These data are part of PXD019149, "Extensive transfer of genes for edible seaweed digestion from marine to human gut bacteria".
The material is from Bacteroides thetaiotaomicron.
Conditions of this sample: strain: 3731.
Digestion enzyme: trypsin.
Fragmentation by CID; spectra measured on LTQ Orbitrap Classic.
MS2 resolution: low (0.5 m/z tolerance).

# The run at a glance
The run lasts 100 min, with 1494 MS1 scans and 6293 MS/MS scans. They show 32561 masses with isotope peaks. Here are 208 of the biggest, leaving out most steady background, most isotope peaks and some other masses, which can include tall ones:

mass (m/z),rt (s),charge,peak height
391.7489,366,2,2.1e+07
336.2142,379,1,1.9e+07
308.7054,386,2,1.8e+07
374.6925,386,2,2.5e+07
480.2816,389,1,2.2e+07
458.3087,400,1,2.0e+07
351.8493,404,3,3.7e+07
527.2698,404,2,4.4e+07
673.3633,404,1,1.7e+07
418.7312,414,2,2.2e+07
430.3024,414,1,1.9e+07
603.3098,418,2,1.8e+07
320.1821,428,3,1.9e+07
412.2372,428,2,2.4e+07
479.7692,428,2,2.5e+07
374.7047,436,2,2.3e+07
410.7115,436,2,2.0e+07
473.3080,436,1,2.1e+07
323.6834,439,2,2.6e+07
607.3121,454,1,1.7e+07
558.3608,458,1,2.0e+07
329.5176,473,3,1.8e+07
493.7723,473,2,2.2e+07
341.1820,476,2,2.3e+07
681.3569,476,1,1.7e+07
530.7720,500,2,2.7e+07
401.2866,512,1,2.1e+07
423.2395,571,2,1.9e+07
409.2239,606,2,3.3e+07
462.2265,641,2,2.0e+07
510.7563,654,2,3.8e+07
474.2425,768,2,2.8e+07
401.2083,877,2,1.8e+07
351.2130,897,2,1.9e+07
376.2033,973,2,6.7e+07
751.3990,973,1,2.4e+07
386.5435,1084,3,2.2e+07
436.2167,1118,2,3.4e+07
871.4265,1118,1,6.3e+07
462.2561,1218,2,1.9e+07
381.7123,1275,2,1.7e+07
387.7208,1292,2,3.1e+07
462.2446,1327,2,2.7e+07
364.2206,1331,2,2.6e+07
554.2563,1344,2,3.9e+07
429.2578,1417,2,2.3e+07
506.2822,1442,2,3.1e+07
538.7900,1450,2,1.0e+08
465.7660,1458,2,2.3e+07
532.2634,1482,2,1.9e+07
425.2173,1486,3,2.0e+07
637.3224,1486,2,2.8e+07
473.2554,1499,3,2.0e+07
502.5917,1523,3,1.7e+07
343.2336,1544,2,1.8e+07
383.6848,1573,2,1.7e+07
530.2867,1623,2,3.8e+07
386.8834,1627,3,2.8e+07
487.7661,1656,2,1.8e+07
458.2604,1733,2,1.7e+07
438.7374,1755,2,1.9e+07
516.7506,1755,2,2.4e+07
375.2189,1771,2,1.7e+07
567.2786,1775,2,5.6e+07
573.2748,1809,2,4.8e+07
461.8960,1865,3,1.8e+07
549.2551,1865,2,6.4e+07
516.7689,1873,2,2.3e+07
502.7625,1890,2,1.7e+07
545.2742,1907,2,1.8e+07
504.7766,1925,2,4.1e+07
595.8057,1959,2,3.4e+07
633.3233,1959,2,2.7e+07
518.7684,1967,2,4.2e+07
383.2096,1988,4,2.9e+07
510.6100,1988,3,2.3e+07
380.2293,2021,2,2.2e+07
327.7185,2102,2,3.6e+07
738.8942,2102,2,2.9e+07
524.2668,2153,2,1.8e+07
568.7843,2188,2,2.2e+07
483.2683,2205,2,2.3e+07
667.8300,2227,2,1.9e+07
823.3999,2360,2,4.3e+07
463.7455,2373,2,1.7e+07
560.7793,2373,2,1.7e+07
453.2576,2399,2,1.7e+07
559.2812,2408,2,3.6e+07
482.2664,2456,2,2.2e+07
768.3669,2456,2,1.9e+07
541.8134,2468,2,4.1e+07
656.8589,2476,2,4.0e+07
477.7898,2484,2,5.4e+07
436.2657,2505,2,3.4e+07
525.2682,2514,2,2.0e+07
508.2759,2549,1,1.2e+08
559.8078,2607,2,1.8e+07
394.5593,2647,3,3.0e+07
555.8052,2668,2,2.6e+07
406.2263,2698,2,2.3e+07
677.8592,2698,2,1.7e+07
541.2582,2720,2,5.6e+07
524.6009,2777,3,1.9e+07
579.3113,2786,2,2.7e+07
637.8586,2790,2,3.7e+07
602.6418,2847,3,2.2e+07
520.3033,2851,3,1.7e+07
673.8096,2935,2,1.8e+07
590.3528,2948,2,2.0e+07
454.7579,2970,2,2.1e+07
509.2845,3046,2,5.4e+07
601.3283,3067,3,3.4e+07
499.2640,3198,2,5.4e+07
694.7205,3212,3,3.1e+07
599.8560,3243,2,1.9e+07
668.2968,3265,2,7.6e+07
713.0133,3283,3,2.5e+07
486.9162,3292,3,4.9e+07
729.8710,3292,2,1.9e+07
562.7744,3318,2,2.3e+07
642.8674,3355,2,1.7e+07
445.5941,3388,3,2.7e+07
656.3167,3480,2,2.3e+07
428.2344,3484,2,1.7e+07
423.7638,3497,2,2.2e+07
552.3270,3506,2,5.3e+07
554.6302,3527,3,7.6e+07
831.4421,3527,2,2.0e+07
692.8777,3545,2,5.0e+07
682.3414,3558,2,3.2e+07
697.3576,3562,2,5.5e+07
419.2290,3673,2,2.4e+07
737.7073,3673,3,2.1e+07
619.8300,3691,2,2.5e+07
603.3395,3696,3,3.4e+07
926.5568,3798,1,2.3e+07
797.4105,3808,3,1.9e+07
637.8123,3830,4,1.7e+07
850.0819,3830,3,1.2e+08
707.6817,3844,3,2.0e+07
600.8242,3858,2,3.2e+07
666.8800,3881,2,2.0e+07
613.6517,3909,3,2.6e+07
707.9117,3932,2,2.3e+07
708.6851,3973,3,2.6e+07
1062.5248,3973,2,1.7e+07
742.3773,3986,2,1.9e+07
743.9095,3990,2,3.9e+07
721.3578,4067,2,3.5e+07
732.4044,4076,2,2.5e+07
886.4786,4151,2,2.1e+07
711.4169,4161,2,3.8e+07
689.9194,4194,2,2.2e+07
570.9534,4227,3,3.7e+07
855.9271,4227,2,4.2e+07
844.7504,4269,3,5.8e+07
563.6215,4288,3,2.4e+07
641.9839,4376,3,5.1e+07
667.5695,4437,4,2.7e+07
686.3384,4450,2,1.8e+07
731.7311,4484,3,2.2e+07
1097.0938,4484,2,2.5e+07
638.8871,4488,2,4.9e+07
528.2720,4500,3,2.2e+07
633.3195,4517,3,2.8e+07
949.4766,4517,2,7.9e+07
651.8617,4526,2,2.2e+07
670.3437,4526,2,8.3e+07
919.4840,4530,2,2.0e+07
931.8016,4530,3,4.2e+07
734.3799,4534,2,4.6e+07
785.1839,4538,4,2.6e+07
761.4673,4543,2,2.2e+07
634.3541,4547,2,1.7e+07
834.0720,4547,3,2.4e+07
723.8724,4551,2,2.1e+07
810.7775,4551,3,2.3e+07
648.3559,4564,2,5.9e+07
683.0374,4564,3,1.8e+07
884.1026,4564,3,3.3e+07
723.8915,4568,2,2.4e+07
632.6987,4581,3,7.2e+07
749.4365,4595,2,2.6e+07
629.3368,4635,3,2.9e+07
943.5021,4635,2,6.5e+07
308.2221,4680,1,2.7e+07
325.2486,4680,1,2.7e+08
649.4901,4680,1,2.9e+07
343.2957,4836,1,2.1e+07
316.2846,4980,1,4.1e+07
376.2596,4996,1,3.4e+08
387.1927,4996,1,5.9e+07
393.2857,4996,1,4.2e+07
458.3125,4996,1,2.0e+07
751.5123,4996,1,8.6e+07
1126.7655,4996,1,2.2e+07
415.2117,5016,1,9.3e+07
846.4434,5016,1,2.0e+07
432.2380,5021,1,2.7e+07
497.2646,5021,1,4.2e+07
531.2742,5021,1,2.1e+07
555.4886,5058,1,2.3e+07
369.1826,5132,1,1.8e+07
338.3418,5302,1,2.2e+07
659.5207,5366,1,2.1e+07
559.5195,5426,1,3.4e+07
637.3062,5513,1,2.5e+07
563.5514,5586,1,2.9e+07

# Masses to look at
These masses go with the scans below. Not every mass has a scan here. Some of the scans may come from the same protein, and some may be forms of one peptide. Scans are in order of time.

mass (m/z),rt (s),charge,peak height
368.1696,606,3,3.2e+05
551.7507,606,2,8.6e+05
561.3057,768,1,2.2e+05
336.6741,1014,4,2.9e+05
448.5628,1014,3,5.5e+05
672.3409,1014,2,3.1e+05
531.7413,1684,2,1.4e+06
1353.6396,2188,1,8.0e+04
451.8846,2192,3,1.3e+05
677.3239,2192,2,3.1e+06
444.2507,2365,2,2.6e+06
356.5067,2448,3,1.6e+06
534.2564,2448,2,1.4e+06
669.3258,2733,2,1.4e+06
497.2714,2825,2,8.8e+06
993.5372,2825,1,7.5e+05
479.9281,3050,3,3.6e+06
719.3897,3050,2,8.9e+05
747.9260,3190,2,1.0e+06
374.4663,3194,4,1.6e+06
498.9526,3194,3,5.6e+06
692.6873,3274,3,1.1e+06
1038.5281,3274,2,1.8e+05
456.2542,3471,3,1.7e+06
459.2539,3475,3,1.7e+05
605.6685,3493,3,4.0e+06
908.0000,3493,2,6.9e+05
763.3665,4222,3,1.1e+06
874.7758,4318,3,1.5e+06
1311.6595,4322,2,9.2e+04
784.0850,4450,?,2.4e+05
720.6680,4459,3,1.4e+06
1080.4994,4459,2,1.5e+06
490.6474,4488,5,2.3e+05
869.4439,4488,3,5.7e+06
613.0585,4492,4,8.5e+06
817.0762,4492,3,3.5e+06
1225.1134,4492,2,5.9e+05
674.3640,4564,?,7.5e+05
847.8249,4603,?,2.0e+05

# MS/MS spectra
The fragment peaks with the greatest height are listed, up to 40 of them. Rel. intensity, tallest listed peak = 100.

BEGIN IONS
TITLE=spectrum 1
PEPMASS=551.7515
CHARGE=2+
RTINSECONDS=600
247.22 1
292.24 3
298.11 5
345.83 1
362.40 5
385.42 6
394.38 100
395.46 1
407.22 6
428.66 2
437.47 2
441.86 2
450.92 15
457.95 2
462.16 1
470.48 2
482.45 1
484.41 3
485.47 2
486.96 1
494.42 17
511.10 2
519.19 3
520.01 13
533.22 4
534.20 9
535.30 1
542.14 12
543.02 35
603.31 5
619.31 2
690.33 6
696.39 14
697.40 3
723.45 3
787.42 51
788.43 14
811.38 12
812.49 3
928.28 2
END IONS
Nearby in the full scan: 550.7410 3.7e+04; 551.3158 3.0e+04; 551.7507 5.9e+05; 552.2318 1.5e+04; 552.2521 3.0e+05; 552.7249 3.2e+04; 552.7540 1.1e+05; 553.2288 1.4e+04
Sequence: DSLPSGSM[+15.9949]HR (99%)
Protein: DNA-binding protein (BatF92_21130, A0A0P0F5E1)
Peaks accounted for:
m/z 298.11: b3-H2O
m/z 394.38: y7++
m/z 450.92: y8++
m/z 494.42: y9++
m/z 543.02: prec-H2O++
m/z 603.31: y5
m/z 690.33: y6
m/z 787.42: y7
m/z 788.43: y7 iso1

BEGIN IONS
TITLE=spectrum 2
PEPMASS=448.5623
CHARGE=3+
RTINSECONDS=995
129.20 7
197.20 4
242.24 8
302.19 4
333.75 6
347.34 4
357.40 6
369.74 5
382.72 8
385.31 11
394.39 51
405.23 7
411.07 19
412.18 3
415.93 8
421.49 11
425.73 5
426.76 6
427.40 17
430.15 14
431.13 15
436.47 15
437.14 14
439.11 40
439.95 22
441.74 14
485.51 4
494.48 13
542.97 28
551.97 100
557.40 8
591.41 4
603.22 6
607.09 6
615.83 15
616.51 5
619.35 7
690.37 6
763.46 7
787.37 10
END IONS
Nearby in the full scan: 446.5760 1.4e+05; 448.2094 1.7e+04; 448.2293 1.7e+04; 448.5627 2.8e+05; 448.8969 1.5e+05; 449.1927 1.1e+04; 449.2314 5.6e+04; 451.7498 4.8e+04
Against scan 1, this peptide measures about 241.18 Da heavier. The peaks in common include scan 1's y5, y6, y7, y7++ and y9++.
Sequence: IKDSLPSGSM[+15.9949]HR (99%)
Protein: DNA-binding protein (BatF92_21130, A0A0P0F5E1)
Peaks accounted for:
m/z 242.24: b2
m/z 302.19: y5++
m/z 357.40: b3
m/z 394.39: y7++
m/z 411.07: y11+++
m/z 427.40: b4-NH3
m/z 441.74: y8-H2O++
m/z 494.48: y9++
m/z 542.97: y10-H2O++
m/z 551.97: y10++
m/z 557.40: b5
m/z 603.22: y5
m/z 615.83: y11++
m/z 690.37: y6
m/z 787.37: y7

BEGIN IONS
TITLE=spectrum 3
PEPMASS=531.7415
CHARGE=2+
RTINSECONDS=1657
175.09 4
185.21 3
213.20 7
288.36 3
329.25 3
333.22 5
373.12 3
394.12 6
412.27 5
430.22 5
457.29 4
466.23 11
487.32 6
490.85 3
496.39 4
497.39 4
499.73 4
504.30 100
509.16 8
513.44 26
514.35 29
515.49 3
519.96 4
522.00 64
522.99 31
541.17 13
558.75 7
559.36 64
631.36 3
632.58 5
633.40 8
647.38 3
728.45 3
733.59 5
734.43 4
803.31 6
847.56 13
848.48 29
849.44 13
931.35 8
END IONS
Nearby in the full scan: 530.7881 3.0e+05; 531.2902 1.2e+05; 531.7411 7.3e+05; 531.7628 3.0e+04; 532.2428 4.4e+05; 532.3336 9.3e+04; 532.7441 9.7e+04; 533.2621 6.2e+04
Sequence: EQATEPM[+15.9949]QI (99%)
Protein: DNA-binding protein (BatF92_21130, A0A0P0F5E1)
Peaks accounted for:
m/z 329.25: b3
m/z 412.27: b4-H2O
m/z 430.22: b4
m/z 487.32: y4-NH3
m/z 504.30: y4
m/z 541.17: b5-H2O
m/z 559.36: b5
m/z 633.40: y5
m/z 803.31: b7
m/z 931.35: b8

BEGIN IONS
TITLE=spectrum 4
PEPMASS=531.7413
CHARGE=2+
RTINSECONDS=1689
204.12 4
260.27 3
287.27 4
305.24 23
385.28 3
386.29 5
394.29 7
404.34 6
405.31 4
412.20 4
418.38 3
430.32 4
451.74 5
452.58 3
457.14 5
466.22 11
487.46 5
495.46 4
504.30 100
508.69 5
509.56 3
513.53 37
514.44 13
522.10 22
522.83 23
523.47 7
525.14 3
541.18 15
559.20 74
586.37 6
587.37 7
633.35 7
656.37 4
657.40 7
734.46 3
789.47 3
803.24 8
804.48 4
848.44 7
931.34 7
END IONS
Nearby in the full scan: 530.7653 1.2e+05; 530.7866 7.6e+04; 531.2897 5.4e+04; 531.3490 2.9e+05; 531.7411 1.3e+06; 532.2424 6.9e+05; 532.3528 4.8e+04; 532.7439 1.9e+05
The same precursor as scan 3. Shared peaks include scan 3's b4, b5, b7, b8, y4 and y5.
Sequence: EQATEPM[+15.9949]QI (99%)
Protein: DNA-binding protein (BatF92_21130, A0A0P0F5E1)
Peaks accounted for:
m/z 260.27: y2
m/z 412.20: b4-H2O
m/z 430.32: b4
m/z 504.30: y4
m/z 522.83: prec-H2O++
m/z 541.18: b5-H2O
m/z 559.20: b5
m/z 633.35: y5
m/z 656.37: b6
m/z 734.46: y6
m/z 803.24: b7
m/z 931.34: b8

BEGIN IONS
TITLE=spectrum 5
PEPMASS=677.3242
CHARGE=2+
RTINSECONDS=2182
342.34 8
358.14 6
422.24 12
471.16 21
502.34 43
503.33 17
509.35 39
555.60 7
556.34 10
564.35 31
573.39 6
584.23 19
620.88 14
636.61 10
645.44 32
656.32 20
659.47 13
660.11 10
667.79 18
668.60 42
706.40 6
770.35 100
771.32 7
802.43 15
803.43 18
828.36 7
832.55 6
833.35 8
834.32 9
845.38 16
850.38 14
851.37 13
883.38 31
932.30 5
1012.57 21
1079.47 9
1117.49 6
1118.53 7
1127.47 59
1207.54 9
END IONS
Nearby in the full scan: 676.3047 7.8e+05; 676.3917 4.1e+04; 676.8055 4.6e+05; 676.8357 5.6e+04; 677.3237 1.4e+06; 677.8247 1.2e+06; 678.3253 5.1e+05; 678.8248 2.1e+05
Sequence: ILDEINM[+15.9949]SM[+15.9949]QK (99%)
Protein: DNA-binding protein (BatF92_21130, A0A0P0F5E1)
Peaks accounted for:
m/z 342.34: b3
m/z 422.24: y3
m/z 471.16: b4
m/z 509.35: y4
m/z 556.34: a5
m/z 564.35: y9++
m/z 584.23: b5
m/z 620.88: y10++
m/z 656.32: y5
m/z 668.60: prec-H2O++
m/z 770.35: y6
m/z 771.32: y6 iso1
m/z 828.36: b7-NH3
m/z 845.38: b7
m/z 883.38: y7
m/z 932.30: b8
m/z 1012.57: y8
m/z 1079.47: b9
m/z 1127.47: y9
m/z 1207.54: b10

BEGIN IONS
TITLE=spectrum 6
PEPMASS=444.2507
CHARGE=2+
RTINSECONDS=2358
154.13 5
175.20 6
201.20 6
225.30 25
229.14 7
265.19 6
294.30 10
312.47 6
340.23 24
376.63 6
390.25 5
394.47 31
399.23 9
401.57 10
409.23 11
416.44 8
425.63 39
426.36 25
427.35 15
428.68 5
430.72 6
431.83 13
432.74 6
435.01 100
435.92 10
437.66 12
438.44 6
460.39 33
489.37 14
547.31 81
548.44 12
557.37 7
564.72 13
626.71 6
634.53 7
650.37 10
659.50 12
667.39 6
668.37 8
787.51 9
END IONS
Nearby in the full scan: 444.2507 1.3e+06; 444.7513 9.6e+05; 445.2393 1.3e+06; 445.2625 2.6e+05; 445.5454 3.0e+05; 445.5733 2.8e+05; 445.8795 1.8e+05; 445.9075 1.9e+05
Sequence: no reliable match

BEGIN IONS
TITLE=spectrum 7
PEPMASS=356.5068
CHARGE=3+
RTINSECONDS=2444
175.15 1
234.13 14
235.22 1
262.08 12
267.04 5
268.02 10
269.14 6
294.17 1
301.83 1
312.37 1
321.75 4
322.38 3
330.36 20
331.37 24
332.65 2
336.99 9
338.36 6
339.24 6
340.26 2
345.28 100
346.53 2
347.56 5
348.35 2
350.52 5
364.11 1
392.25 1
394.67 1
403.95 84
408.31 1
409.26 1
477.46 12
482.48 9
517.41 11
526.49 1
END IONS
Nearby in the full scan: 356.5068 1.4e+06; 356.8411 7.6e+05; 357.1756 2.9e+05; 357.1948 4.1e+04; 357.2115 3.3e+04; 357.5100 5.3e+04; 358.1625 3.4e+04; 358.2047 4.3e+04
Sequence: NFFGGHNFK (99%)
Protein: DNA-binding protein (BatF92_21130, A0A0P0F5E1)
Peaks accounted for:
m/z 262.08: b2 or b5++
m/z 330.36: y6++
m/z 350.52: prec-H2O+++
m/z 403.95: y7++
m/z 477.46: y8++

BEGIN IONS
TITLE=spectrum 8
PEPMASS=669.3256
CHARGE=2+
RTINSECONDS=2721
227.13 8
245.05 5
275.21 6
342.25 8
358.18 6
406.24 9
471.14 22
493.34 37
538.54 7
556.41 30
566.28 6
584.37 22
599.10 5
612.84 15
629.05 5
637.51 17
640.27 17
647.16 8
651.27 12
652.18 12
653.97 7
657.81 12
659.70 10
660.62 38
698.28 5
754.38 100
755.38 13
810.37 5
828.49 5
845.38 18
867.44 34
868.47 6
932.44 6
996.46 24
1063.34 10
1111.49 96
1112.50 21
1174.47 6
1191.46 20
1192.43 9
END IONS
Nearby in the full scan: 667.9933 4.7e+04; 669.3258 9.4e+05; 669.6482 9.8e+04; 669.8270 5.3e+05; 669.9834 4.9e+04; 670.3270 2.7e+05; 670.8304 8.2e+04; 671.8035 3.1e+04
Compared with scan 5, this peptide measures about 16.00 Da lighter. The peaks in common include scan 5's b3, b4, b5, b7 and b8. Shifted by that mass: scan 5's b10 to 1191.46, y3 to 406.24, y4 to 493.34, y5 to 640.27, y6 to 754.38.
Sequence: ILDEINM[+15.9949]SMQK (99%)
Protein: DNA-binding protein (BatF92_21130, A0A0P0F5E1)
Peaks accounted for:
m/z 227.13: b2
m/z 275.21: y2
m/z 342.25: b3
m/z 406.24: y3
m/z 471.14: b4
m/z 493.34: y4
m/z 556.41: y9++
m/z 566.28: b5-H2O
m/z 584.37: b5
m/z 612.84: y10++
m/z 640.27: y5
m/z 660.62: prec-H2O++
m/z 698.28: b6
m/z 754.38: y6
m/z 755.38: y6 iso1
m/z 828.49: b7-NH3
m/z 845.38: b7
m/z 867.44: y7
m/z 868.47: y7 iso1
m/z 932.44: b8
m/z 996.46: y8
m/z 1111.49: y9
m/z 1112.50: y9 iso1
m/z 1174.47: b10-NH3
m/z 1191.46: b10
m/z 1192.43: b10 iso1

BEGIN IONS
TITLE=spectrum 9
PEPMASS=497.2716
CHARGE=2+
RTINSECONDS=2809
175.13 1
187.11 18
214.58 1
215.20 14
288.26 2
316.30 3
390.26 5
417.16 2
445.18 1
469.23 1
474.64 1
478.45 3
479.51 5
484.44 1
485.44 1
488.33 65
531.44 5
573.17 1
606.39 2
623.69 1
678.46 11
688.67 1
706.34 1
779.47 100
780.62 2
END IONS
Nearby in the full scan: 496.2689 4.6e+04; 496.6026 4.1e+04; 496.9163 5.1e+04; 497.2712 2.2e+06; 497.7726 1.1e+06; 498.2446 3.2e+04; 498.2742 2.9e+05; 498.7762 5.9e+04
Sequence: TITFNELR (99%)
Protein: DNA-binding protein (BatF92_21130, A0A0P0F5E1)
Peaks accounted for:
m/z 175.13: y1
m/z 187.11: a2
m/z 215.20: b2
m/z 316.30: b3
m/z 390.26: y6++
m/z 488.33: prec-H2O++
m/z 531.44: y4
m/z 678.46: y5
m/z 706.34: b6
m/z 779.47: y6
m/z 780.62: y6 iso1

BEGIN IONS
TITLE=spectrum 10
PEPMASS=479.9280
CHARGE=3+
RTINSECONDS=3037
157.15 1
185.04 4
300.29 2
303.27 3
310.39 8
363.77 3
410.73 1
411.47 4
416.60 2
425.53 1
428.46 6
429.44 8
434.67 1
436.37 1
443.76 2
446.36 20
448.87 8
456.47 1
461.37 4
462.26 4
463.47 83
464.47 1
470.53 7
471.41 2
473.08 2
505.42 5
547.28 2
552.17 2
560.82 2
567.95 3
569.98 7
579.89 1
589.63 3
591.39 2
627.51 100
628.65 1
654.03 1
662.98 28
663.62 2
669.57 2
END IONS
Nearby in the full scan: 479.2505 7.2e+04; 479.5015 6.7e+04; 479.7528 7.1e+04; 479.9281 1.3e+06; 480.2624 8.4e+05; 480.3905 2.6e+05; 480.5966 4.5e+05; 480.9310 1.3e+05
Sequence: IADELGLHVDTVR (99%)
Protein: DNA-binding protein (BatF92_21130, A0A0P0F5E1)
Peaks accounted for:
m/z 429.44: b4
m/z 448.87: y8++
m/z 505.42: y9++
m/z 569.98: y10++
m/z 589.63: y5
m/z 627.51: y11++
m/z 662.98: y12++

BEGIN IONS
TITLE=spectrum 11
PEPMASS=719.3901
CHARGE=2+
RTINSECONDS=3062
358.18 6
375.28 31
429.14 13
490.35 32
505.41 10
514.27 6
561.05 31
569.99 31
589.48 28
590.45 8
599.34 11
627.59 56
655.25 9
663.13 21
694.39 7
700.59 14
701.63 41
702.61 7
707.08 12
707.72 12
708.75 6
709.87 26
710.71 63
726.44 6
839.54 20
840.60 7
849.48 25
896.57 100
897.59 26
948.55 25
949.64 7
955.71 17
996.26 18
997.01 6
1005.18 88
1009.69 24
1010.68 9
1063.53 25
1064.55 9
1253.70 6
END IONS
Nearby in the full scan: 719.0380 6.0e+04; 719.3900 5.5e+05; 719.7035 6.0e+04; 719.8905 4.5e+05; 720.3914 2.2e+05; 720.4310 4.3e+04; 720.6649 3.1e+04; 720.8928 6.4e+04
The same neutral mass as scan 10, in a different charge state and at about the same time. Recurring here: scan 10's b4, y5, y9++, y10++, y11++ and y12++.
Sequence: IADELGLHVDTVR (99%)
Protein: DNA-binding protein (BatF92_21130, A0A0P0F5E1)
Peaks accounted for:
m/z 358.18: y3-NH3
m/z 375.28: y3
m/z 429.14: b4
m/z 490.35: y4
m/z 505.41: y9++
m/z 514.27: a5
m/z 561.05: y10-H2O++
m/z 569.99: y10++
m/z 589.48: y5
m/z 590.45: y5 iso1
m/z 599.34: b6
m/z 627.59: y11++
m/z 663.13: y12++
m/z 694.39: b7-H2O
m/z 710.71: prec-H2O++
m/z 726.44: y6
m/z 839.54: y7
m/z 840.60: y7 iso1
m/z 849.48: b8
m/z 896.57: y8
m/z 897.59: y8 iso1
m/z 948.55: b9
m/z 949.64: b9 iso1
m/z 1009.69: y9
m/z 1010.68: y9 iso1
m/z 1063.53: b10
m/z 1064.55: b10 iso1
m/z 1253.70: y11

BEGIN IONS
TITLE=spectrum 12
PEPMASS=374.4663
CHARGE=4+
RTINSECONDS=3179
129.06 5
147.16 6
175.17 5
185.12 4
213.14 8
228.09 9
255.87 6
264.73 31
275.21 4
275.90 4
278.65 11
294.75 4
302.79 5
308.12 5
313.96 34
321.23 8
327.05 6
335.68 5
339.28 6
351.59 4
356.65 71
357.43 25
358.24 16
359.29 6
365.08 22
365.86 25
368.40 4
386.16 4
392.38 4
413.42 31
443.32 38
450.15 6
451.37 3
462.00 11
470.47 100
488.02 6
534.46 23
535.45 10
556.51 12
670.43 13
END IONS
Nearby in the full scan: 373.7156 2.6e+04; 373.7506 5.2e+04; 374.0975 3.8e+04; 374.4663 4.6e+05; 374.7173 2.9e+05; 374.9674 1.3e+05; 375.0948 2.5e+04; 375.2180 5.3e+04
Sequence: KGAEGLNIAFLHPK (98%)
Protein: Lactoylglutathione lyase and-like protein (mce, A0A0P0ES94)
Peaks accounted for:
m/z 147.16: y1
m/z 278.65: b6++
m/z 313.96: y8+++
m/z 335.68: b7++
m/z 356.65: y6++
m/z 386.16: b4
m/z 392.38: b8++
m/z 413.42: y7++
m/z 443.32: b5
m/z 470.47: y8++
m/z 556.51: b6
m/z 670.43: b7

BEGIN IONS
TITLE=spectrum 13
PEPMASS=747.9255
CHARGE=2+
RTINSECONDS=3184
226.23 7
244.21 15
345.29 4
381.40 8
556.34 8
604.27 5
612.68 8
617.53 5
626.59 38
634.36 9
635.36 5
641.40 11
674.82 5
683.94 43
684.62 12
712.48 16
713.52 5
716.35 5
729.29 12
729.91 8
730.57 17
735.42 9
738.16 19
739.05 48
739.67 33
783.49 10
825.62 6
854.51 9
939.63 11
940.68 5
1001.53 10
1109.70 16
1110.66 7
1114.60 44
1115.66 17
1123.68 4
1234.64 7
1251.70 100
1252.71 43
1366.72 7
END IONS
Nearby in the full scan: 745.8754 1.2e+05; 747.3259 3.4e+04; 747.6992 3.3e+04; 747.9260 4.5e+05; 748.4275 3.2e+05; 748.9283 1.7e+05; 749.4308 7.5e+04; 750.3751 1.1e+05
Sequence: KGAEGLNIAFLHPK (99%)
Protein: Lactoylglutathione lyase and-like protein (mce, A0A0P0ES94)
Peaks accounted for:
m/z 226.23: y2-H2O
m/z 244.21: y2
m/z 381.40: y3
m/z 556.34: b6
m/z 626.59: b12++
m/z 641.40: y5
m/z 683.94: y13++
m/z 712.48: y6
m/z 713.52: y6 iso1
m/z 739.05: prec-H2O++
m/z 783.49: b8
m/z 825.62: y7
m/z 854.51: b9
m/z 939.63: y8
m/z 940.68: y8 iso1
m/z 1001.53: b10
m/z 1109.70: y10
m/z 1110.66: y10 iso1
m/z 1114.60: b11
m/z 1115.66: b11 iso1
m/z 1234.64: b12-NH3
m/z 1251.70: b12
m/z 1252.71: b12 iso1
m/z 1366.72: y13

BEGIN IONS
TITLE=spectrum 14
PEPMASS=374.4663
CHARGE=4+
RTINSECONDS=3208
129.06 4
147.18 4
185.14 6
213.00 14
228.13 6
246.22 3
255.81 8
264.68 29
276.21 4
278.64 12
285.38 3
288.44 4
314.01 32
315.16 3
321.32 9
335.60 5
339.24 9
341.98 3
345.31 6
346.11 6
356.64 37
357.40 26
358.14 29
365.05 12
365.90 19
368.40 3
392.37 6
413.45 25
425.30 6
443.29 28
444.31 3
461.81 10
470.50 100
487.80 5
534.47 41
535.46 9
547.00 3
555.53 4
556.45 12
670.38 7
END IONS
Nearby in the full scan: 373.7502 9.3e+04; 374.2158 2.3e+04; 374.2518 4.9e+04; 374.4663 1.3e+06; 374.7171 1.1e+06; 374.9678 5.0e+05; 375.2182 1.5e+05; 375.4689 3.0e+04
The same precursor as scan 12 and at about the same time. Recurring here: that scan's b6++, b7, b8++, y1, y6++, y7++, y8++ and y8+++.
Sequence: KGAEGLNIAFLHPK (98%)
Protein: Lactoylglutathione lyase and-like protein (mce, A0A0P0ES94)
Peaks accounted for:
m/z 147.18: y1
m/z 278.64: b6++
m/z 314.01: y8+++
m/z 321.32: y5++
m/z 356.64: y6++
m/z 392.37: b8++
m/z 413.45: y7++
m/z 425.30: b5-H2O
m/z 443.29: b5
m/z 444.31: b5 iso1
m/z 470.50: y8++
m/z 555.53: y10++
m/z 556.45: b6
m/z 670.38: b7

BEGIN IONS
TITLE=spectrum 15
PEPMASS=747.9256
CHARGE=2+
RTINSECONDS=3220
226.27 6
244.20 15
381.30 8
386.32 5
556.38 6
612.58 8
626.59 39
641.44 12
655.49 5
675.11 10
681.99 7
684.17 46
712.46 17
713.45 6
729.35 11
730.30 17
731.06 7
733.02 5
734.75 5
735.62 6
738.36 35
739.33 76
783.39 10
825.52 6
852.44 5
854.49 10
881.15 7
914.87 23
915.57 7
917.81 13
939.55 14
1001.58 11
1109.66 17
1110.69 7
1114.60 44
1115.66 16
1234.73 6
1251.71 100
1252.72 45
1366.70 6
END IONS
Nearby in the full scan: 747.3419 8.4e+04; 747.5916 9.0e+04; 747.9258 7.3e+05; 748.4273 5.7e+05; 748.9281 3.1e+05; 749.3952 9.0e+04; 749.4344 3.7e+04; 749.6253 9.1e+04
Same precursor as scan 13. Shared peaks include scan 13's y3, y5, y6, y7, y8, y10, y13 and y13++.
Sequence: KGAEGLNIAFLHPK (99%)
Protein: Lactoylglutathione lyase and-like protein (mce, A0A0P0ES94)
Peaks accounted for:
m/z 226.27: y2-H2O
m/z 244.20: y2
m/z 381.30: y3
m/z 386.32: b4
m/z 556.38: b6
m/z 626.59: b12++
m/z 641.44: y5
m/z 655.49: y12++
m/z 675.11: b13++ or y13-H2O++
m/z 684.17: y13++
m/z 712.46: y6
m/z 713.45: y6 iso1
m/z 739.33: prec-H2O++
m/z 783.39: b8
m/z 825.52: y7
m/z 854.49: b9
m/z 939.55: y8
m/z 1001.58: b10
m/z 1109.66: y10
m/z 1110.69: y10 iso1
m/z 1114.60: b11
m/z 1115.66: b11 iso1
m/z 1234.73: b12-NH3
m/z 1251.71: b12
m/z 1252.72: b12 iso1
m/z 1366.70: y13

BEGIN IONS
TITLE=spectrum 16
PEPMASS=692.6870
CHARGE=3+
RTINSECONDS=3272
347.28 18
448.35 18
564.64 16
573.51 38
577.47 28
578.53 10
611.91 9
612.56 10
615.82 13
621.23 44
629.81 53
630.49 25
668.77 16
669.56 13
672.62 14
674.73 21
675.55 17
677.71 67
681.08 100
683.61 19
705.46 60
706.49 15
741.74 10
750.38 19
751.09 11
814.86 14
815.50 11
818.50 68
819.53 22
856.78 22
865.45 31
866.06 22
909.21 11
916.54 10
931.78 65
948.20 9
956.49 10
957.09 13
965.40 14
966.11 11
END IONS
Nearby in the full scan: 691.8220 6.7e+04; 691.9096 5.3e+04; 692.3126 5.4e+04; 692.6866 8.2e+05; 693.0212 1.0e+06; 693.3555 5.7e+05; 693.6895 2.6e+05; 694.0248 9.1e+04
Sequence: LTTDREEANDLLQETSLK (99%)
Protein: RNA polymerase sigma factor (PO127_14870, A0AAP3SGH2)
Peaks accounted for:
m/z 347.28: y3
m/z 448.35: y4
m/z 573.51: b10++
m/z 577.47: y5
m/z 578.53: y5 iso1
m/z 629.81: b11++
m/z 681.08: y12++
m/z 705.46: y6
m/z 706.49: y6 iso1
m/z 750.38: b13++
m/z 818.50: y7
m/z 819.53: y7 iso1
m/z 865.45: b15++
m/z 909.21: b16++
m/z 916.54: b8
m/z 931.78: y16++ or y8
m/z 956.49: b17-H2O++
m/z 965.40: b17++

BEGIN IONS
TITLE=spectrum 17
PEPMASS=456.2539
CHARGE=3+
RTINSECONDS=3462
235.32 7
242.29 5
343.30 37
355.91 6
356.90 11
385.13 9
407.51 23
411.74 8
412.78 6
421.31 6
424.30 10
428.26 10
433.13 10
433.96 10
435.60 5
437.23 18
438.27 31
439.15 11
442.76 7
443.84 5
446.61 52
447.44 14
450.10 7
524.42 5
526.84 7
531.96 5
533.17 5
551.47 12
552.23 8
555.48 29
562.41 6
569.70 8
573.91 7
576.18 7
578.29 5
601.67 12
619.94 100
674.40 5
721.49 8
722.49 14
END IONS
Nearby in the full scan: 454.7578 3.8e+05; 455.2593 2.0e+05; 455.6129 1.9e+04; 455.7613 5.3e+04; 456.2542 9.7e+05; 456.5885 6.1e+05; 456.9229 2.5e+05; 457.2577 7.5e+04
Compared with scan 14, the neutral mass is about 128.10 Da lighter. The peaks in common include scan 14's y6++ and y10++. Shifted by that mass: scan 14's b6 to 428.26 (b5 here).
Sequence: GAEGLNIAFLHPK (85%); alternatively another sequence or form (15%)
Protein: Lactoylglutathione lyase and-like protein (mce, A0A0P0ES94)
Peaks accounted for:
m/z 356.90: y6++
m/z 428.26: b5
m/z 437.23: b9++
m/z 526.84: y9++
m/z 555.48: y10++
m/z 562.41: b11++
m/z 619.94: y11++

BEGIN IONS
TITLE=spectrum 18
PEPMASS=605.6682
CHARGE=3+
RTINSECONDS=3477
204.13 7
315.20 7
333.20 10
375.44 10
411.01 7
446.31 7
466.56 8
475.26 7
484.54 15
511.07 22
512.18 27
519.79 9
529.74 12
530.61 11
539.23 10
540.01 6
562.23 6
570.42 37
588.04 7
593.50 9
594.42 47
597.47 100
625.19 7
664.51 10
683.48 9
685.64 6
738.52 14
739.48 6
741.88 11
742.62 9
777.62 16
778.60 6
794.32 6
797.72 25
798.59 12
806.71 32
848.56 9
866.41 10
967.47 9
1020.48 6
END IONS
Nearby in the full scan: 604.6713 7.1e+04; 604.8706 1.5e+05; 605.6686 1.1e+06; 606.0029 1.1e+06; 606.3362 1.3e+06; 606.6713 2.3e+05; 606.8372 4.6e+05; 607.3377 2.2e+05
Sequence: LPKPDLIATQEYIEGK (99%)
Protein: DNA-directed RNA polymerase subunit omega (BatF92_24970, A0A0P0EZG0)
Peaks accounted for:
m/z 204.13: y2
m/z 315.20: y3-H2O
m/z 333.20: y3
m/z 446.31: y4
m/z 466.56: b9-H2O++
m/z 484.54: y8++
m/z 519.79: y9++
m/z 539.23: b10++
m/z 664.51: b6
m/z 685.64: b12++
m/z 738.52: y6
m/z 739.48: y6 iso1
m/z 741.88: b13++
m/z 777.62: b7
m/z 778.60: b7 iso1
m/z 797.72: b14-H2O++
m/z 806.71: b14++
m/z 848.56: b8
m/z 866.41: y7
m/z 967.47: y8
m/z 1020.48: y9-H2O

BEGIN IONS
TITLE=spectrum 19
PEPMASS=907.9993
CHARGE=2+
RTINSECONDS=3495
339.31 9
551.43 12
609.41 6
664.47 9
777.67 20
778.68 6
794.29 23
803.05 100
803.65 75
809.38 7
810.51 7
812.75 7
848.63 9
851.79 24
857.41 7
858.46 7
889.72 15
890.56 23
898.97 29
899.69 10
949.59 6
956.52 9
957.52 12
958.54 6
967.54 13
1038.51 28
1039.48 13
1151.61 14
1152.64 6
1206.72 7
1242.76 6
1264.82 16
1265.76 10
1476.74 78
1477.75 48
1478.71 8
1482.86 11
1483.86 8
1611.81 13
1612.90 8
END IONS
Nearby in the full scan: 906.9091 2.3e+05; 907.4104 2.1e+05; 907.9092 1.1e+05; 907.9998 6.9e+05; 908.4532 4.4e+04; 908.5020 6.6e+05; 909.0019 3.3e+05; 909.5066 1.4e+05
Same neutral mass as scan 18, at another charge and at about the same time. Recurring here: scan 18's b6, b7, b8 and y8.
Sequence: LPKPDLIATQEYIEGK (99%)
Protein: DNA-directed RNA polymerase subunit omega (BatF92_24970, A0A0P0EZG0)
Peaks accounted for:
m/z 339.31: b3
m/z 551.43: b5
m/z 609.41: y5
m/z 664.47: b6
m/z 777.67: b7
m/z 778.68: b7 iso1
m/z 803.05: y14++
m/z 848.63: b8
m/z 851.79: y15++
m/z 898.97: prec-H2O++
m/z 967.54: y8
m/z 1038.51: y9
m/z 1039.48: y9 iso1
m/z 1151.61: y10
m/z 1152.64: y10 iso1
m/z 1206.72: b11
m/z 1264.82: y11
m/z 1265.76: y11 iso1
m/z 1476.74: y13
m/z 1477.75: y13 iso1
m/z 1482.86: b13
m/z 1483.86: b13 iso1
m/z 1611.81: b14
m/z 1612.90: b14 iso1

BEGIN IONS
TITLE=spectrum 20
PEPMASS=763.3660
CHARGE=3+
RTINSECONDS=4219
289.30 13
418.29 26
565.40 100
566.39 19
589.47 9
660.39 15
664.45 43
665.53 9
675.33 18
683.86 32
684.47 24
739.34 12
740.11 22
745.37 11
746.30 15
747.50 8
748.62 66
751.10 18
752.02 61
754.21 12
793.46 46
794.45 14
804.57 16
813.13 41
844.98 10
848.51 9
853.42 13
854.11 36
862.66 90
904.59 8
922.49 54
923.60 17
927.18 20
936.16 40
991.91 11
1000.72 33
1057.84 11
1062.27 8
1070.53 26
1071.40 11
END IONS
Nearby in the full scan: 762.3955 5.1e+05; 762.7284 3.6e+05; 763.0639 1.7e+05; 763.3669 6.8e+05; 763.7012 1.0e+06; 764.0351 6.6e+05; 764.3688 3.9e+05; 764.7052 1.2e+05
Sequence: KLAEFASYNDNLEEVFENR (99%)
Protein: DNA-directed RNA polymerase subunit omega (BatF92_24970, A0A0P0EZG0)
Peaks accounted for:
m/z 289.30: y2
m/z 418.29: y3
m/z 565.40: y4
m/z 566.39: y4 iso1
m/z 589.47: b5
m/z 660.39: b6
m/z 664.45: y5
m/z 665.53: y5 iso1
m/z 683.86: b12++
m/z 748.62: b13++
m/z 793.46: y6
m/z 794.45: y6 iso1
m/z 813.13: b14++
m/z 862.66: b15++
m/z 922.49: y7
m/z 923.60: y7 iso1
m/z 927.18: b16-H2O++
m/z 936.16: b16++
m/z 1000.72: b17++
m/z 1057.84: b18++

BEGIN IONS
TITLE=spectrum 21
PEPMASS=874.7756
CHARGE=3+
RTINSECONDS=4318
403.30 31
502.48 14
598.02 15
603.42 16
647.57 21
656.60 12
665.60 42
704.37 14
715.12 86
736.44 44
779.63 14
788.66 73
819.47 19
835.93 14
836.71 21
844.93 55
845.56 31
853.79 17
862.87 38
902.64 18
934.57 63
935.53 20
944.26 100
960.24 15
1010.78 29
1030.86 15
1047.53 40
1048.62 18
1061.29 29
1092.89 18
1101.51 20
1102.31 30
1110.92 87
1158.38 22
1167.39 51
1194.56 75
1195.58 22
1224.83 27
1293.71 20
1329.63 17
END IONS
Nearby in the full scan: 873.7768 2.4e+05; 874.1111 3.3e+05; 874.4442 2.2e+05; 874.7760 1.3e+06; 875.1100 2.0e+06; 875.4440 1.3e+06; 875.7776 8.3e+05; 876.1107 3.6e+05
Sequence: SVGIHLEPGPDGGLVM[+15.9949]LDDTTVLDR (99%)
Protein: DNA-binding protein (BatF92_21130, A0A0P0F5E1)
Peaks accounted for:
m/z 403.30: y3
m/z 502.48: y4
m/z 598.02: y10++
m/z 603.42: y5
m/z 647.57: y11++
m/z 656.60: b14-H2O++
m/z 665.60: b14++
m/z 715.12: b15++
m/z 736.44: b7
m/z 779.63: b16-H2O++
m/z 788.66: b16++
m/z 819.47: y7
m/z 835.93: b17-H2O++
m/z 844.93: b17++
m/z 902.64: b18++
m/z 934.57: y8
m/z 935.53: y8 iso1
m/z 944.26: y18++
m/z 960.24: b19++
m/z 1010.78: b20++
m/z 1047.53: y9
m/z 1048.62: y9 iso1
m/z 1061.29: b21++
m/z 1101.51: b22-H2O++
m/z 1110.92: b22++
m/z 1158.38: b23-H2O++
m/z 1167.39: b23++
m/z 1194.56: y10
m/z 1195.58: y10 iso1
m/z 1224.83: b24++
m/z 1293.71: y11
m/z 1329.63: b14

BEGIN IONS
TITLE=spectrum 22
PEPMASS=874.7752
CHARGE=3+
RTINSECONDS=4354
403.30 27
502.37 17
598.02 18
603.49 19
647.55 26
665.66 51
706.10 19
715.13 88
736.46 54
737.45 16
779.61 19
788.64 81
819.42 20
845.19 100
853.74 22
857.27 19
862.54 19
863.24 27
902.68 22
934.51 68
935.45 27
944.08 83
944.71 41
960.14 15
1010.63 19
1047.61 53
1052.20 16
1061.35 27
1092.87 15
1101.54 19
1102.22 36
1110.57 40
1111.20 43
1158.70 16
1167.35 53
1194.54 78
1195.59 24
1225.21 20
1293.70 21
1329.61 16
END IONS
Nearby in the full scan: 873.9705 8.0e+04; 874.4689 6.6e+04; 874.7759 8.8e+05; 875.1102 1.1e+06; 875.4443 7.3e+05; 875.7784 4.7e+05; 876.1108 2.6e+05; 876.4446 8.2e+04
Same precursor as scan 21. The peaks in common include scan 21's y7, y8, y9, y10, y10++, y11, y11++ and y18++.
Sequence: SVGIHLEPGPDGGLVM[+15.9949]LDDTTVLDR (99%)
Protein: DNA-binding protein (BatF92_21130, A0A0P0F5E1)
Peaks accounted for:
m/z 403.30: y3
m/z 502.37: y4
m/z 598.02: y10++
m/z 603.49: y5
m/z 647.55: y11++
m/z 665.66: b14++
m/z 706.10: b15-H2O++
m/z 715.13: b15++
m/z 736.46: b7
m/z 737.45: b7 iso1
m/z 779.61: b16-H2O++
m/z 788.64: b16++
m/z 819.42: y7
m/z 845.19: b17++
m/z 862.54: a9
m/z 902.68: b18++
m/z 934.51: y8
m/z 935.45: y8 iso1
m/z 944.08: y18++
m/z 960.14: b19++
m/z 1010.63: b20++
m/z 1047.61: y9
m/z 1052.20: b21-H2O++
m/z 1061.35: b21++
m/z 1101.54: b22-H2O++
m/z 1110.57: b22++
m/z 1167.35: b23++
m/z 1194.54: y10
m/z 1195.59: y10 iso1
m/z 1293.70: y11
m/z 1329.61: b14

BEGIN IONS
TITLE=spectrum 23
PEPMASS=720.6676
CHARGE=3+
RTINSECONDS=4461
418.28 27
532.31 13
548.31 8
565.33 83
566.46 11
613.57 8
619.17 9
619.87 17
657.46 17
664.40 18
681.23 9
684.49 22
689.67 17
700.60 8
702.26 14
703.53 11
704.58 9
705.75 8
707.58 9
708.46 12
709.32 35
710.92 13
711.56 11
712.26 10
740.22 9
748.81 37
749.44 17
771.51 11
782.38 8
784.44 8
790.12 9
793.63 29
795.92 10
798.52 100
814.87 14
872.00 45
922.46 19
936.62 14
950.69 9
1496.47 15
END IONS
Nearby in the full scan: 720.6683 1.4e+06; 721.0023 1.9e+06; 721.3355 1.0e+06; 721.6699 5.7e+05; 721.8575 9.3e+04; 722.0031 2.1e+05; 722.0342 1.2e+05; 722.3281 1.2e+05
Against scan 20, this peptide measures about 128.10 Da lighter. Recurring here: scan 20's y3, y4, y5 and y7. Shifted by that mass, divided by the ion's charge: that scan's b6 to 532.31 (b5 here), b12++ to 619.87 (b11++ here), b13++ to 684.49 (b12++ here), b14++ to 748.81 (b13++ here), b15++ to 798.52 (b14++ here).
Sequence: LAEFASYNDNLEEVFENR (90%)
Protein: DNA-directed RNA polymerase subunit omega (BatF92_24970, A0A0P0EZG0)
Peaks accounted for:
m/z 418.28: y3
m/z 532.31: b5
m/z 548.31: y4-NH3
m/z 565.33: y4
m/z 566.46: y4 iso1
m/z 619.87: b11++
m/z 664.40: y5
m/z 684.49: b12++
m/z 689.67: y11++
m/z 748.81: b13++
m/z 771.51: y12++
m/z 782.38: b7
m/z 798.52: b14++
m/z 814.87: y13++
m/z 872.00: b15++
m/z 922.46: y7
m/z 936.62: b16++

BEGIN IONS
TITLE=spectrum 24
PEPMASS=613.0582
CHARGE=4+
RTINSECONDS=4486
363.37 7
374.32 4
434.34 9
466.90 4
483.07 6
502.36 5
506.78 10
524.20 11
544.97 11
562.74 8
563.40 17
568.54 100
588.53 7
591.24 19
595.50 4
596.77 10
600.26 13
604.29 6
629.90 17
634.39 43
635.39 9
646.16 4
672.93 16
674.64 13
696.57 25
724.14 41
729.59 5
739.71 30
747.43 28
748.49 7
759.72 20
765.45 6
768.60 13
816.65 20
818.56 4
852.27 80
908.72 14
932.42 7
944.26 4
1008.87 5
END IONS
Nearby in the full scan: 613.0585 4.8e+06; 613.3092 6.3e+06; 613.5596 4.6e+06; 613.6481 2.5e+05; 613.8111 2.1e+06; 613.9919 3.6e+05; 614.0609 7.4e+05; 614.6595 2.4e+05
Sequence: GAGVHHVAFAVEDGVANALAEAESK (99%)
Protein: Lactoylglutathione lyase and-like protein (mce, A0A0P0ES94)
Peaks accounted for:
m/z 363.37: y3
m/z 374.32: y7++
m/z 434.34: y4
m/z 466.90: y9++
m/z 502.36: y10++
m/z 506.78: b16+++
m/z 524.20: b11++
m/z 544.97: b17+++
m/z 563.40: y5
m/z 568.54: b18+++
m/z 588.53: b12++
m/z 634.39: y6
m/z 635.39: y6 iso1
m/z 646.16: b13++
m/z 672.93: b21+++
m/z 674.64: b14++
m/z 696.57: b22+++
m/z 724.14: b15++
m/z 739.71: b23+++
m/z 747.43: y7
m/z 748.49: y7 iso1
m/z 759.72: b16++
m/z 768.60: b24+++ or y23-H2O+++
m/z 816.65: b17++
m/z 818.56: y8
m/z 852.27: b18++
m/z 908.72: b19++
m/z 932.42: y9
m/z 944.26: b20++
m/z 1008.87: b21++

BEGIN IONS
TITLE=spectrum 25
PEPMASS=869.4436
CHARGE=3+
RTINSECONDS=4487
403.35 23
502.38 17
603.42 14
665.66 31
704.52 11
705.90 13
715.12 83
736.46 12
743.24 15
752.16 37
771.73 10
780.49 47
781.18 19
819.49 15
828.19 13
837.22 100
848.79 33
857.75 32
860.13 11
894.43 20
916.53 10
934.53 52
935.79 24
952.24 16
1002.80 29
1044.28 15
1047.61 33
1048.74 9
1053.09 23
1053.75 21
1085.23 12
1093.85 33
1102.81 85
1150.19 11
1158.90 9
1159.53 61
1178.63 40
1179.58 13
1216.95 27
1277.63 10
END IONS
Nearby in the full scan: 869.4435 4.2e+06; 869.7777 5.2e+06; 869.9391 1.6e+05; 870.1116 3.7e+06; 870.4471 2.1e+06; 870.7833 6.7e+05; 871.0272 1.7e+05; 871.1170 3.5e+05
Relative to scan 22, this peptide measures about 15.99 Da lighter. Recurring here: that scan's b14++, b15++, y3, y4, y5, y7, y8 and y9. Shifted by that mass, divided by the ion's charge: that scan's b16++ to 780.49, b17++ to 837.22, b18++ to 894.43, b19++ to 952.24, b20++ to 1002.80.
Sequence: SVGIHLEPGPDGGLVMLDDTTVLDR (99%)
Protein: DNA-binding protein (BatF92_21130, A0A0P0F5E1)
Peaks accounted for:
m/z 403.35: y3
m/z 502.38: y4
m/z 603.42: y5
m/z 665.66: b14++
m/z 704.52: y6
m/z 705.90: b15-H2O++
m/z 715.12: b15++
m/z 736.46: b7
m/z 771.73: b16-H2O++
m/z 780.49: b16++
m/z 819.49: y7
m/z 828.19: b17-H2O++
m/z 837.22: b17++
m/z 894.43: b18++
m/z 916.53: y8-H2O
m/z 934.53: y8
m/z 952.24: b19++
m/z 1002.80: b20++
m/z 1044.28: b21-H2O++
m/z 1047.61: y9
m/z 1048.74: y9 iso1
m/z 1053.09: b21++
m/z 1093.85: b22-H2O++
m/z 1102.81: b22++
m/z 1150.19: b23-H2O++
m/z 1159.53: b23++ or b12
m/z 1178.63: y10
m/z 1179.58: y10 iso1
m/z 1216.95: b24++
m/z 1277.63: y11

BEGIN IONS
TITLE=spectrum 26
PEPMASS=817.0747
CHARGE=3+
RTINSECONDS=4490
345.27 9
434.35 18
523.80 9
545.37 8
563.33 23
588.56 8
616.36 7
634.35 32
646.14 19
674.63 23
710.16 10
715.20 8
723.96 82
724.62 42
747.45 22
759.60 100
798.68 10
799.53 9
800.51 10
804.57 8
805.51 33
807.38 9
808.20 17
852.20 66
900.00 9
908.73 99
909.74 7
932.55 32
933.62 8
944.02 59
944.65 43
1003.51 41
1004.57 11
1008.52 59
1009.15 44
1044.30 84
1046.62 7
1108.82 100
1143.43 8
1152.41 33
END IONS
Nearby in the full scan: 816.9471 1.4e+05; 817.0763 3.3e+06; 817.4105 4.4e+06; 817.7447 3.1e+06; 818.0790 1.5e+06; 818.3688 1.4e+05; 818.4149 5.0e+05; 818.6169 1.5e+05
The same neutral mass as scan 24, at another charge and at about the same time. Shared peaks include that scan's b19++, b20++, b21++, y4, y5, y6, y7 and y9.
Sequence: GAGVHHVAFAVEDGVANALAEAESK (99%)
Protein: Lactoylglutathione lyase and-like protein (mce, A0A0P0ES94)
Peaks accounted for:
m/z 345.27: y3-H2O
m/z 434.35: y4
m/z 523.80: b11++
m/z 545.37: y5-H2O
m/z 563.33: y5
m/z 588.56: b12++
m/z 616.36: y6-H2O
m/z 634.35: y6
m/z 646.14: b13++
m/z 674.63: b14++
m/z 723.96: b15++
m/z 747.45: y7
m/z 759.60: b16++
m/z 800.51: y8-H2O
m/z 807.38: b17-H2O++
m/z 852.20: b18++
m/z 908.73: b19++
m/z 932.55: y9
m/z 933.62: y9 iso1
m/z 944.02: b20++
m/z 1003.51: y10
m/z 1004.57: y10 iso1
m/z 1008.52: b21++
m/z 1044.30: b22++
m/z 1046.62: b11
m/z 1108.82: b23++
m/z 1152.41: b24++

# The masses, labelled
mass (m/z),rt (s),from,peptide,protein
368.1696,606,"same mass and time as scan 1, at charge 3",DSLPSGSM[+15.9949]HR,DNA-binding protein (A0A0P0F5E1)
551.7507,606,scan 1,DSLPSGSM[+15.9949]HR,DNA-binding protein (A0A0P0F5E1)
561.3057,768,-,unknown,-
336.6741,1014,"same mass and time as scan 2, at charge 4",IKDSLPSGSM[+15.9949]HR,DNA-binding protein (A0A0P0F5E1)
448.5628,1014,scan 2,IKDSLPSGSM[+15.9949]HR,DNA-binding protein (A0A0P0F5E1)
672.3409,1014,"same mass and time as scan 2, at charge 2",IKDSLPSGSM[+15.9949]HR,DNA-binding protein (A0A0P0F5E1)
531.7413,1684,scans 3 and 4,EQATEPM[+15.9949]QI,DNA-binding protein (A0A0P0F5E1)
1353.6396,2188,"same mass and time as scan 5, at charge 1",ILDEINM[+15.9949]SM[+15.9949]QK,DNA-binding protein (A0A0P0F5E1)
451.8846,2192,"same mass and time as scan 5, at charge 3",ILDEINM[+15.9949]SM[+15.9949]QK,DNA-binding protein (A0A0P0F5E1)
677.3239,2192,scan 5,ILDEINM[+15.9949]SM[+15.9949]QK,DNA-binding protein (A0A0P0F5E1)
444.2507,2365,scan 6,unknown,-
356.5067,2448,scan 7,NFFGGHNFK,DNA-binding protein (A0A0P0F5E1)
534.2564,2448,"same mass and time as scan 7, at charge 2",NFFGGHNFK,DNA-binding protein (A0A0P0F5E1)
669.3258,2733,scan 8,ILDEINM[+15.9949]SMQK,DNA-binding protein (A0A0P0F5E1)
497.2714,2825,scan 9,TITFNELR,DNA-binding protein (A0A0P0F5E1)
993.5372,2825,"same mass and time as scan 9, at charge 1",TITFNELR,DNA-binding protein (A0A0P0F5E1)
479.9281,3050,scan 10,IADELGLHVDTVR,DNA-binding protein (A0A0P0F5E1)
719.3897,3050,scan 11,IADELGLHVDTVR,DNA-binding protein (A0A0P0F5E1)
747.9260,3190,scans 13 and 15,KGAEGLNIAFLHPK,mce
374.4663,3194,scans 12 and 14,KGAEGLNIAFLHPK,mce
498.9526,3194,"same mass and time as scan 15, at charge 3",KGAEGLNIAFLHPK,mce
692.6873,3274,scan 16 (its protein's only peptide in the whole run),LTTDREEANDLLQETSLK,RNA polymerase sigma factor (A0AAP3SGH2) (rests on one peptide)
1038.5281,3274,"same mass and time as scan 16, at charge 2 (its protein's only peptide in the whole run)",LTTDREEANDLLQETSLK,RNA polymerase sigma factor (A0AAP3SGH2) (rests on one peptide)
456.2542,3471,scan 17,GAEGLNIAFLHPK,mce
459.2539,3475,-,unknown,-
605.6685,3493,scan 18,LPKPDLIATQEYIEGK,DNA-directed RNA polymerase subunit omega (A0A0P0EZG0)
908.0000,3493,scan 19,LPKPDLIATQEYIEGK,DNA-directed RNA polymerase subunit omega (A0A0P0EZG0)
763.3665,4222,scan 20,KLAEFASYNDNLEEVFENR,DNA-directed RNA polymerase subunit omega (A0A0P0EZG0)
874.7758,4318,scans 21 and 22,SVGIHLEPGPDGGLVM[+15.9949]LDDTTVLDR,DNA-binding protein (A0A0P0F5E1)
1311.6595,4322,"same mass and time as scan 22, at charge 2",SVGIHLEPGPDGGLVM[+15.9949]LDDTTVLDR,DNA-binding protein (A0A0P0F5E1)
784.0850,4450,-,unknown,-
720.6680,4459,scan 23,LAEFASYNDNLEEVFENR,DNA-directed RNA polymerase subunit omega (A0A0P0EZG0)
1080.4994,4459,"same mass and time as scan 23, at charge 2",LAEFASYNDNLEEVFENR,DNA-directed RNA polymerase subunit omega (A0A0P0EZG0)
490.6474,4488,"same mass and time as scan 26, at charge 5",GAGVHHVAFAVEDGVANALAEAESK,mce
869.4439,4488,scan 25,SVGIHLEPGPDGGLVMLDDTTVLDR,DNA-binding protein (A0A0P0F5E1)
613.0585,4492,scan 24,GAGVHHVAFAVEDGVANALAEAESK,mce
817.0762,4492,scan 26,GAGVHHVAFAVEDGVANALAEAESK,mce
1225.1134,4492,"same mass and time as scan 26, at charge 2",GAGVHHVAFAVEDGVANALAEAESK,mce
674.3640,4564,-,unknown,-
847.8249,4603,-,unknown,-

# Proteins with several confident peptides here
- Scans 1, 2, 3, 4, 5, 7, 8, 9, 10, 11, 21, 22 and 25: 8 peptides of DNA-binding protein (BatF92_21130, A0A0P0F5E1). These scans cover residues 3-10, 12-45, 49-73 and 77-96 of its 96 residues.
- Scans 12, 13, 14, 15, 17, 24 and 26: 3 peptides of Lactoylglutathione lyase and-like protein (mce, A0A0P0ES94). These scans cover residues 74-98 and 109-122 of its 134 residues.
- Scans 18, 19, 20 and 23: 3 peptides of DNA-directed RNA polymerase subunit omega (BatF92_24970, A0A0P0EZG0). These scans cover residues 52-70 and 82-97 of its 111 residues.